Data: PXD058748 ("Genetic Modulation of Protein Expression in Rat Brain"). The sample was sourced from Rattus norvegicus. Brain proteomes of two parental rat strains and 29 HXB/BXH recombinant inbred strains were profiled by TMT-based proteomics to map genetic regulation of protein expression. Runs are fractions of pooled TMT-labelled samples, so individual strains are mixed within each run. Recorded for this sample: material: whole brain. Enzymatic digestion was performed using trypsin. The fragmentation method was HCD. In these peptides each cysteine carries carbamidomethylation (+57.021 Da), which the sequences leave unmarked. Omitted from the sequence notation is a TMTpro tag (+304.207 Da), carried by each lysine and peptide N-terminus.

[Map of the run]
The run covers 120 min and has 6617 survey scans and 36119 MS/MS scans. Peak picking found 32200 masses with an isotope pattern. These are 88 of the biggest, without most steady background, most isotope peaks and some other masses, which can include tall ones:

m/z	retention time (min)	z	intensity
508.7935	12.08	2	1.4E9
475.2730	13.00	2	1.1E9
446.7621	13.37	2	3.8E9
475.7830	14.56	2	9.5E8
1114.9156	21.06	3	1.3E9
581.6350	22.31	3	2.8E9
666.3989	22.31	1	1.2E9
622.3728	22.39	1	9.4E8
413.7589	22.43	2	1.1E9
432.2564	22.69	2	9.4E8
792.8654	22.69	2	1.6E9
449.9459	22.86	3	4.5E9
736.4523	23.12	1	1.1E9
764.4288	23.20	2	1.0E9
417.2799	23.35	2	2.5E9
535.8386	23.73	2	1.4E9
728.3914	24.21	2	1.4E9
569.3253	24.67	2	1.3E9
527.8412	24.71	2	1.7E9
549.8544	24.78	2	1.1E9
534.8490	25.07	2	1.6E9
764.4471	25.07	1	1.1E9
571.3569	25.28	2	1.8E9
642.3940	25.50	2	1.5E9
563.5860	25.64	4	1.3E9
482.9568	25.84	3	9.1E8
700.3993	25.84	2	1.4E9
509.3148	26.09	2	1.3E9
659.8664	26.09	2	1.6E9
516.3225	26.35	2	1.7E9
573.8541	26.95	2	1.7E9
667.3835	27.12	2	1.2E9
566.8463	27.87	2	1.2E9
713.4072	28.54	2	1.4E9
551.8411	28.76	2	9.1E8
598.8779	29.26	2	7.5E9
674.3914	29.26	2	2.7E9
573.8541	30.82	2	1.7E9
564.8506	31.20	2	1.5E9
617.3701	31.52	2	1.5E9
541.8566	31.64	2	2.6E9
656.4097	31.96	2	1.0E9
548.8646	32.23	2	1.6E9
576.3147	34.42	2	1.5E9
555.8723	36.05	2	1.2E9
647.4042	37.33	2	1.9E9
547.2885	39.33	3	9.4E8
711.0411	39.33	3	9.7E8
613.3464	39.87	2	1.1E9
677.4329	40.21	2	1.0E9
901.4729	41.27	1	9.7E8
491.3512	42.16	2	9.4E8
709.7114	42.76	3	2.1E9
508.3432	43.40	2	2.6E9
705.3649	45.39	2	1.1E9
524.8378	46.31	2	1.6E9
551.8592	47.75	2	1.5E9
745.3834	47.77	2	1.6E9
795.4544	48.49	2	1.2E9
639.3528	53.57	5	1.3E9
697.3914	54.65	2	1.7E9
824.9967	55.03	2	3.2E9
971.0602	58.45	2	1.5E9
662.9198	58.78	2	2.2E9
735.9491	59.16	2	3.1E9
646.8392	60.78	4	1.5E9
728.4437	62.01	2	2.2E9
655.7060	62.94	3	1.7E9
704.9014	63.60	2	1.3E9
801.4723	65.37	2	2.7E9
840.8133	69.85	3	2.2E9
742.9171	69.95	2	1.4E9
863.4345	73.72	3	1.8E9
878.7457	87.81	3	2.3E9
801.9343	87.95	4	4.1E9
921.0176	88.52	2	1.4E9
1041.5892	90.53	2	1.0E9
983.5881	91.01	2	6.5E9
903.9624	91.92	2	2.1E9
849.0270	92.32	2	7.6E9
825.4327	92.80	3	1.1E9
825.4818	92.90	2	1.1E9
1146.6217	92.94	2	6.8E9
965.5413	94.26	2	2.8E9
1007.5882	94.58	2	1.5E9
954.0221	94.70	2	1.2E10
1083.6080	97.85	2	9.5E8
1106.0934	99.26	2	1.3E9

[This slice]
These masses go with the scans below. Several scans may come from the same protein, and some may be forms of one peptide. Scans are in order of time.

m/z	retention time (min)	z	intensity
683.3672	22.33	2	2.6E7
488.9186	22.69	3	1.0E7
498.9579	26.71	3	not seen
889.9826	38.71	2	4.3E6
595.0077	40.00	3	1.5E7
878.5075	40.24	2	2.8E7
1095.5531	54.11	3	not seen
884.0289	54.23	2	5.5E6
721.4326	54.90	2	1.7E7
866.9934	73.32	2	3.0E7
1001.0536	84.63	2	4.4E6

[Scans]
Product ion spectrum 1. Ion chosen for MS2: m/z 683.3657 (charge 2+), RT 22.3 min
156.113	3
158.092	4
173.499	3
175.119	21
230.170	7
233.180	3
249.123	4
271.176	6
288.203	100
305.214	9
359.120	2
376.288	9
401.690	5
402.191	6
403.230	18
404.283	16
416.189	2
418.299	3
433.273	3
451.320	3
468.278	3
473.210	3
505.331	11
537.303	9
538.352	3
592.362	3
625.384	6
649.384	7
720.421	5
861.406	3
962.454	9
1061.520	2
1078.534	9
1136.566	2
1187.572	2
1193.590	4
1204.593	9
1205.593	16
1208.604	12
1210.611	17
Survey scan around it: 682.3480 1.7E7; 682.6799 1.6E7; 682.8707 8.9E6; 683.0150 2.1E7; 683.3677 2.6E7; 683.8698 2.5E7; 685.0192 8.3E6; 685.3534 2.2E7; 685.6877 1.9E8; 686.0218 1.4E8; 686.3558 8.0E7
Sequences that fit:
* VTSGAQDDLR - 0.99
Marked peaks:
156.113	3	?
158.092	4	y1-NH3
173.499	3	?
175.119	21	y1
230.170	7	?
233.180	3	?
249.123	4	?
271.176	6	y2-NH3
288.203	100	y2
305.214	9	tag ion
359.120	2	QDD internal
376.288	9	a1
401.690	5	?
402.191	6	?
403.230	18	y3
404.283	16	b1
416.189	2	?
418.299	3	?
433.273	3	?
451.320	3	?
468.278	3	?
473.210	3	?
505.331	11	b2
537.303	9	?
538.352	3	?
592.362	3	b3
625.384	6	?
649.384	7	b4
720.421	5	b5
861.406	3	y8
962.454	9	y9
1061.520	2	?
1078.534	9	b8
1136.566	2	?
1187.572	2	?
1193.590	4	?
1204.593	9	?
1205.593	16	?
1208.604	12	?
1210.611	17	?

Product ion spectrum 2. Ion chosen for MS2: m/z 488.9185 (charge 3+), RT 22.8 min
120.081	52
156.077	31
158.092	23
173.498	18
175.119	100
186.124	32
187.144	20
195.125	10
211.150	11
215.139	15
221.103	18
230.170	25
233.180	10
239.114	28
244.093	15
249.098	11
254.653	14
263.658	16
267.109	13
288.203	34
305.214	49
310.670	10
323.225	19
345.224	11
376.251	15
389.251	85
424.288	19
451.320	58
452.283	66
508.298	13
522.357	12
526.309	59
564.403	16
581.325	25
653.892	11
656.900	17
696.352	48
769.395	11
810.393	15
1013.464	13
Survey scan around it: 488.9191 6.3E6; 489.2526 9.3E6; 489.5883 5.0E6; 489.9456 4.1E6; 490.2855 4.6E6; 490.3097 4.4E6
Sequences that fit:
* FEDNEHTLR - 0.99
Marked peaks:
120.081	52	imm F
156.077	31	?
158.092	23	y1-NH3
173.498	18	?
175.119	100	y1
186.124	32	y3-H2O^2
187.144	20	TL-CO internal
195.125	10	?
211.150	11	?
215.139	15	TL internal
221.103	18	HT-H2O internal
230.170	25	?
233.180	10	?
239.114	28	HT internal
244.093	15	NE internal
249.098	11	EH-H2O internal
254.653	14	y4-H2O^2
263.658	16	y4^2
267.109	13	EH internal
288.203	34	y2
305.214	49	tag ion
310.670	10	?
323.225	19	?
345.224	11	?
376.251	15	?
389.251	85	y3
424.288	19	a1
451.320	58	?
452.283	66	b1
508.298	13	y4-H2O
522.357	12	?
526.309	59	y4
564.403	16	?
581.325	25	b2
653.892	11	?
656.900	17	?
696.352	48	b3
769.395	11	y6
810.393	15	b4
1013.464	13	y8

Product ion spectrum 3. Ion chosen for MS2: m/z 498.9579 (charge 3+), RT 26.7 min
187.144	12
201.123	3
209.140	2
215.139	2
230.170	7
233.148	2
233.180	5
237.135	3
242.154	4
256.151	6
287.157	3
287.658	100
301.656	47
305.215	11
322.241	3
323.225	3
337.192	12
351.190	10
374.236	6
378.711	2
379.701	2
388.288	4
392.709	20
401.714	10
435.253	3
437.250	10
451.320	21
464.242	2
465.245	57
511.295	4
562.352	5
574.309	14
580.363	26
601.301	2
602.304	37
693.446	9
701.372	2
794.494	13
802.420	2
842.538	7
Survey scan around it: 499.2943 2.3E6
Sequences that fit:
* CHVTIEK - 0.99
Marked peaks:
187.144	12	TI-CO internal
201.123	3	VT internal
209.140	2	HV-CO internal
215.139	2	TI internal
230.170	7	?
233.148	2	?
233.180	5	?
237.135	3	HV internal
242.154	4	?
256.151	6	?
287.157	3	?
287.658	100	?
301.656	47	b2^2
305.215	11	tag ion
322.241	3	?
323.225	3	?
337.192	12	?
351.190	10	b3^2
374.236	6	?
378.711	2	?
379.701	2	?
388.288	4	?
392.709	20	b4-H2O^2
401.714	10	b4^2
435.253	3	?
437.250	10	a1
451.320	21	y1
464.242	2	?
465.245	57	b1
511.295	4	?
562.352	5	y2-H2O
574.309	14	a2
580.363	26	y2
601.301	2	?
602.304	37	b2
693.446	9	y3
701.372	2	b3
794.494	13	y4
802.420	2	b4
842.538	7	?

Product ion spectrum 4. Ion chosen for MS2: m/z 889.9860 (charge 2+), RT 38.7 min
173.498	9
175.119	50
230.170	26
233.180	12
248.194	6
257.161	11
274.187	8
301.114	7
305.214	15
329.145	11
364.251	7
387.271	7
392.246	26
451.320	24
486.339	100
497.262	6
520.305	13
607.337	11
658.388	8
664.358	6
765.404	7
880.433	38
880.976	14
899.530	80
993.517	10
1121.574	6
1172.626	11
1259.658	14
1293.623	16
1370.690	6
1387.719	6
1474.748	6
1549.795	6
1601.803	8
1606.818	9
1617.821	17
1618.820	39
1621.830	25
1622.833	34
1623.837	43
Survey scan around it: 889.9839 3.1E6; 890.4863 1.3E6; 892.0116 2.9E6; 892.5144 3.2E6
Sequences that fit:
* SQSGTDLQGDVIVR - 0.99
Marked peaks:
173.498	9	?
175.119	50	y1
230.170	26	?
233.180	12	?
248.194	6	?
257.161	11	y2-NH3
274.187	8	y2
301.114	7	QGD internal
305.214	15	tag ion
329.145	11	?
364.251	7	a1
387.271	7	y3
392.246	26	b1
451.320	24	?
486.339	100	y4
497.262	6	?
520.305	13	b2
607.337	11	b3
658.388	8	y6
664.358	6	b4
765.404	7	b5
880.433	38	b6
880.976	14	precursor-H2O^2
899.530	80	y8
993.517	10	b7
1121.574	6	b8
1172.626	11	y11
1259.658	14	y12
1293.623	16	b10
1370.690	6	y13-NH3
1387.719	6	y13
1474.748	6	?
1549.795	6	?
1601.803	8	?
1606.818	9	?
1617.821	17	?
1618.820	39	?
1621.830	25	?
1622.833	34	?
1623.837	43	?

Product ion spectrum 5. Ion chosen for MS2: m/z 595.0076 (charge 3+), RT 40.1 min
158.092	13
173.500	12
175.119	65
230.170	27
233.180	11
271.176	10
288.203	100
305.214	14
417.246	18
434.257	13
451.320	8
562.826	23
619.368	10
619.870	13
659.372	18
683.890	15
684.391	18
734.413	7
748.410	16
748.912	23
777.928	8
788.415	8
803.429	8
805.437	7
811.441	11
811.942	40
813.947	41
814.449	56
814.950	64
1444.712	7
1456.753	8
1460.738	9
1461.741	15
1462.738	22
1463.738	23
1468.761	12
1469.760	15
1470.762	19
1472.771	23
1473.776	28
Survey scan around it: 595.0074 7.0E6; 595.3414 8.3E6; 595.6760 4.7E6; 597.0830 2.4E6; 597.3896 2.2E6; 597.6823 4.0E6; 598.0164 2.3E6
Sequences that fit:
* EKEELEEIR - 0.99
Marked peaks:
158.092	13	y1-NH3
173.500	12	?
175.119	65	y1
230.170	27	?
233.180	11	?
271.176	10	y2-NH3
288.203	100	y2
305.214	14	tag ion
417.246	18	y3
434.257	13	b1
451.320	8	?
562.826	23	b4^2
619.368	10	b5^2
619.870	13	b5^2 M+1
659.372	18	y5
683.890	15	b6^2
684.391	18	b6^2 M+1
734.413	7	?
748.410	16	b7^2
748.912	23	b7^2 M+1
777.928	8	?
788.415	8	y6
803.429	8	?
805.437	7	?
811.441	11	?
811.942	40	?
813.947	41	?
814.449	56	?
814.950	64	?
1444.712	7	?
1456.753	8	?
1460.738	9	?
1461.741	15	?
1462.738	22	?
1463.738	23	?
1468.761	12	?
1469.760	15	?
1470.762	19	?
1472.771	23	?
1473.776	28	?

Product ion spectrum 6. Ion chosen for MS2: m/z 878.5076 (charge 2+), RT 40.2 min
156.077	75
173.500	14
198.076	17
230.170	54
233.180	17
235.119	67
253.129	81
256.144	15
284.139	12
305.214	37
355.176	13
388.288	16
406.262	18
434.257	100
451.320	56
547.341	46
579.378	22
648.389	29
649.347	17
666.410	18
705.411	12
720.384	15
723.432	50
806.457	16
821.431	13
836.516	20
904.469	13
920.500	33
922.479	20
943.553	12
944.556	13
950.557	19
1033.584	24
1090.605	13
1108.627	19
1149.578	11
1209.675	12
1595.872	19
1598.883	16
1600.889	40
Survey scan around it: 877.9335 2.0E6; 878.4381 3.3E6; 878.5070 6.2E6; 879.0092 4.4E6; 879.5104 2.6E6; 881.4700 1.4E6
Sequences that fit:
* ELTGTNLGSQK - 0.99
Marked peaks:
156.077	75	?
173.500	14	?
198.076	17	?
230.170	54	?
233.180	17	?
235.119	67	?
253.129	81	?
256.144	15	?
284.139	12	?
305.214	37	tag ion
355.176	13	?
388.288	16	?
406.262	18	a1
434.257	100	b1
451.320	56	y1
547.341	46	b2
579.378	22	y2
648.389	29	b3
649.347	17	?
666.410	18	y3
705.411	12	b4
720.384	15	?
723.432	50	y4
806.457	16	b5
821.431	13	?
836.516	20	y5
904.469	13	?
920.500	33	b6
922.479	20	?
943.553	12	?
944.556	13	?
950.557	19	y6
1033.584	24	b7
1090.605	13	b8
1108.627	19	y8
1149.578	11	?
1209.675	12	y9
1595.872	19	?
1598.883	16	?
1600.889	40	?

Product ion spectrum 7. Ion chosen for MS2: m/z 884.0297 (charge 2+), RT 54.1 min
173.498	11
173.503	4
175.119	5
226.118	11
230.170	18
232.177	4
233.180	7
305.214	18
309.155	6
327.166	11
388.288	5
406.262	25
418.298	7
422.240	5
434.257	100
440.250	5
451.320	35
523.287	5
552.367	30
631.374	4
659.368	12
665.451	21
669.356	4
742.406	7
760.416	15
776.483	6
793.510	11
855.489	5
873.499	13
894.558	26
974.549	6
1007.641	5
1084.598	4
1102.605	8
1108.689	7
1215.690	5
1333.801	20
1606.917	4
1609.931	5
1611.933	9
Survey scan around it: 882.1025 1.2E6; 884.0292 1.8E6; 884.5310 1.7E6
Sequences that fit:
* EPQTITQLTK - 0.99
Marked peaks:
173.498	11	?
173.503	4	?
175.119	5	?
226.118	11	PQ internal
230.170	18	?
232.177	4	?
233.180	7	?
305.214	18	tag ion
309.155	6	PQT-H2O internal
327.166	11	PQT internal
388.288	5	?
406.262	25	a1
418.298	7	?
422.240	5	?
434.257	100	b1
440.250	5	PQTI internal
451.320	35	y1
523.287	5	?
552.367	30	y2
631.374	4	a3
659.368	12	b3
665.451	21	y3
669.356	4	PQTITQ internal
742.406	7	b4-H2O
760.416	15	b4
776.483	6	y4-NH3
793.510	11	y4
855.489	5	b5-H2O
873.499	13	b5
894.558	26	y5
974.549	6	b6
1007.641	5	y6
1084.598	4	b7-H2O
1102.605	8	b7
1108.689	7	y7
1215.690	5	b8
1333.801	20	y9
1606.917	4	?
1609.931	5	?
1611.933	9	?

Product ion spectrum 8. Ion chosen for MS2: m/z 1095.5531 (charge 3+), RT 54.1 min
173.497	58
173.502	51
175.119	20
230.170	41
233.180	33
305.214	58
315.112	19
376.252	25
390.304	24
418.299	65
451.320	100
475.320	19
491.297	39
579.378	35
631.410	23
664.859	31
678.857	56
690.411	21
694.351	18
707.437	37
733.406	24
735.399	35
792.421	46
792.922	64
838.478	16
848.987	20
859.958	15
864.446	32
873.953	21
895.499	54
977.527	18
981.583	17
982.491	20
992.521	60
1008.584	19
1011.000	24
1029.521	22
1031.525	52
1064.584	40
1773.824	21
Sequences that fit:
* KEDSCQLNYSEGPCLGMQQK - 0.99
Marked peaks:
173.497	58	?
173.502	51	?
175.119	20	?
230.170	41	?
233.180	33	?
305.214	58	tag ion
315.112	19	GPC internal
376.252	25	?
390.304	24	?
418.299	65	?
451.320	100	y1
475.320	19	?
491.297	39	b3^2
579.378	35	y2
631.410	23	?
664.859	31	?
678.857	56	b6^2
690.411	21	y3-NH3
694.351	18	?
707.437	37	y3
733.406	24	?
735.399	35	b7^2
792.421	46	b8^2
792.922	64	b8^2 M+1
838.478	16	y4
848.987	20	?
859.958	15	?
864.446	32	?
873.953	21	b9^2
895.499	54	y5
977.527	18	?
981.583	17	b3
982.491	20	?
992.521	60	?
1008.584	19	y6
1011.000	24	?
1029.521	22	?
1031.525	52	?
1064.584	40	?
1773.824	21	?

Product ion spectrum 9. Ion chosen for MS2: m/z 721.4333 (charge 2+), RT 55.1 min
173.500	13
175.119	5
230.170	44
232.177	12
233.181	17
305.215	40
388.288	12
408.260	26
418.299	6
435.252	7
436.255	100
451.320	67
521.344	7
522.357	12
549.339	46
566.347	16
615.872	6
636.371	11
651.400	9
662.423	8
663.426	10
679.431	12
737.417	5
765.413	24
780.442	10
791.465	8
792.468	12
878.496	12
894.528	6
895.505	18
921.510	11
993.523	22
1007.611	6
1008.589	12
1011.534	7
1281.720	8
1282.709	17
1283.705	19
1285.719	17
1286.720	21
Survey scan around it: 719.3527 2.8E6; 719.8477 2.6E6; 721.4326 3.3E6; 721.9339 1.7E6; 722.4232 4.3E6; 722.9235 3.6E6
Sequences that fit:
* MIIEEAK - 0.99
Marked peaks:
173.500	13	?
175.119	5	?
230.170	44	?
232.177	12	?
233.181	17	?
305.215	40	tag ion
388.288	12	?
408.260	26	a1
418.299	6	?
435.252	7	?
436.255	100	b1
451.320	67	y1
521.344	7	a2
522.357	12	y2
549.339	46	b2
566.347	16	?
615.872	6	?
636.371	11	?
651.400	9	y3
662.423	8	b3
663.426	10	?
679.431	12	?
737.417	5	?
765.413	24	?
780.442	10	y4
791.465	8	b4
792.468	12	?
878.496	12	?
894.528	6	?
895.505	18	?
921.510	11	?
993.523	22	?
1007.611	6	?
1008.589	12	?
1011.534	7	?
1281.720	8	?
1282.709	17	?
1283.705	19	?
1285.719	17	?
1286.720	21	?

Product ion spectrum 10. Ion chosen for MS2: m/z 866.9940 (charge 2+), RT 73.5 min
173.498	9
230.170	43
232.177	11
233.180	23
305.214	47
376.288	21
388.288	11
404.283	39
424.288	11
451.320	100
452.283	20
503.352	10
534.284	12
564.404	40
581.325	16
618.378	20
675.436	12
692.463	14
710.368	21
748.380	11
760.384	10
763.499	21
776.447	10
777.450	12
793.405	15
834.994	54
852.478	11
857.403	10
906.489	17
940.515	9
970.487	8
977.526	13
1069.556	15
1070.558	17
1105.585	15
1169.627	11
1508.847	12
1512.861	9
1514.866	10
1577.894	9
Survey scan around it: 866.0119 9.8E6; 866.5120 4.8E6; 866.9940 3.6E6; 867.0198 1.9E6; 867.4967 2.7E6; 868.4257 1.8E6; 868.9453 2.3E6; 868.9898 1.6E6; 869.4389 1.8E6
Sequences that fit:
* FEEM(+15.99)IAQIK - 0.99
Marked peaks:
173.498	9	?
230.170	43	?
232.177	11	?
233.180	23	?
305.214	47	tag ion
376.288	21	?
388.288	11	?
404.283	39	?
424.288	11	a1
451.320	100	y1
452.283	20	b1
503.352	10	?
534.284	12	?
564.404	40	y2
581.325	16	b2
618.378	20	?
675.436	12	y3-NH3
692.463	14	y3
710.368	21	b3
748.380	11	?
760.384	10	?
763.499	21	y4
776.447	10	?
777.450	12	?
793.405	15	b4-CH4SO
834.994	54	precursor-CH4SO^2
852.478	11	?
857.403	10	b4
906.489	17	b5-CH4SO
940.515	9	?
970.487	8	b5
977.526	13	b6-CH4SO
1069.556	15	?
1070.558	17	?
1105.585	15	b7-CH4SO
1169.627	11	?
1508.847	12	?
1512.861	9	?
1514.866	10	?
1577.894	9	?

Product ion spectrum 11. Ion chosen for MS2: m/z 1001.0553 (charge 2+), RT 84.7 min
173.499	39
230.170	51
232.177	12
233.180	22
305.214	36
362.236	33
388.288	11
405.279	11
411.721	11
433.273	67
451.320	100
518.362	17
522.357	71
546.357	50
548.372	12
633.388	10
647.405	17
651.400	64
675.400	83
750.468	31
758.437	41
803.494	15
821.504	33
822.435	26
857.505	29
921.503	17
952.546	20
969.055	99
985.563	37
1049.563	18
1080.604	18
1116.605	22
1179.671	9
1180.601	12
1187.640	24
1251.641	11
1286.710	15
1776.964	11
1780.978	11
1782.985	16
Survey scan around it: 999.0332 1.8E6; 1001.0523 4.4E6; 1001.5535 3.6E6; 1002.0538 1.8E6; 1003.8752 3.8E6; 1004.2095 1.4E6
Sequences that fit:
* GALEM(+15.99)VQMAVEAK - 0.99
Marked peaks:
173.499	39	?
230.170	51	?
232.177	12	?
233.180	22	?
305.214	36	tag ion
362.236	33	b1
388.288	11	?
405.279	11	a2
411.721	11	?
433.273	67	b2
451.320	100	y1
518.362	17	a3
522.357	71	y2
546.357	50	b3
548.372	12	?
633.388	10	y3-H2O
647.405	17	a4
651.400	64	y3
675.400	83	b4
750.468	31	y4
758.437	41	b5-CH4SO
803.494	15	y5-H2O
821.504	33	y5
822.435	26	b5
857.505	29	b6-CH4SO
921.503	17	b6
952.546	20	y6
969.055	99	precursor-CH4SO^2
985.563	37	b7-CH4SO
1049.563	18	b7
1080.604	18	y7
1116.605	22	b8-CH4SO
1179.671	9	y8
1180.601	12	b8
1187.640	24	b9-CH4SO
1251.641	11	b9
1286.710	15	b10-CH4SO
1776.964	11	?
1780.978	11	?
1782.985	16	?

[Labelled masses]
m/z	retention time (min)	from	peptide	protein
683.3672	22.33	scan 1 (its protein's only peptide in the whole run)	VTSGAQDDLR	Spg7 (rests on one peptide)
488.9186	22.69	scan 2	FEDNEHTLR	Myo9a
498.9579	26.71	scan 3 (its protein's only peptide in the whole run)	CHVTIEK	Arih1 (rests on one peptide)
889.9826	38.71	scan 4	SQSGTDLQGDVIVR	Myo9a
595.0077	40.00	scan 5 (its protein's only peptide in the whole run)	EKEELEEIR	Rbm25 (rests on one peptide)
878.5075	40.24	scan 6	ELTGTNLGSQK	Gprin3
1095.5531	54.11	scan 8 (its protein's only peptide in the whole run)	KEDSCQLNYSEGPCLGMQQK	Ambp (rests on one peptide)
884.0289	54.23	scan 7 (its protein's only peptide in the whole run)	EPQTITQLTK	Fam13c (rests on one peptide)
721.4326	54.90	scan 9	MIIEEAK	Cct5
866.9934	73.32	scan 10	FEEM(+15.99)IAQIK	Cct5
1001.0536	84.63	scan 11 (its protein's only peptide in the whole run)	GALEM(+15.99)VQMAVEAK	Trappc3 (rests on one peptide)

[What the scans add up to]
- Scans 2 and 4: 2 peptides of Unconventional myosin-IXa (Myo9a, Q9Z1N3). These scans cover residues 11-19 and 1241-1254 of its 2626 residues.
- Scans 9 and 10: 2 peptides of T-complex protein 1 subunit epsilon (Cct5, Q68FQ0). These scans cover residues 285-293 and 393-399 of its 541 residues.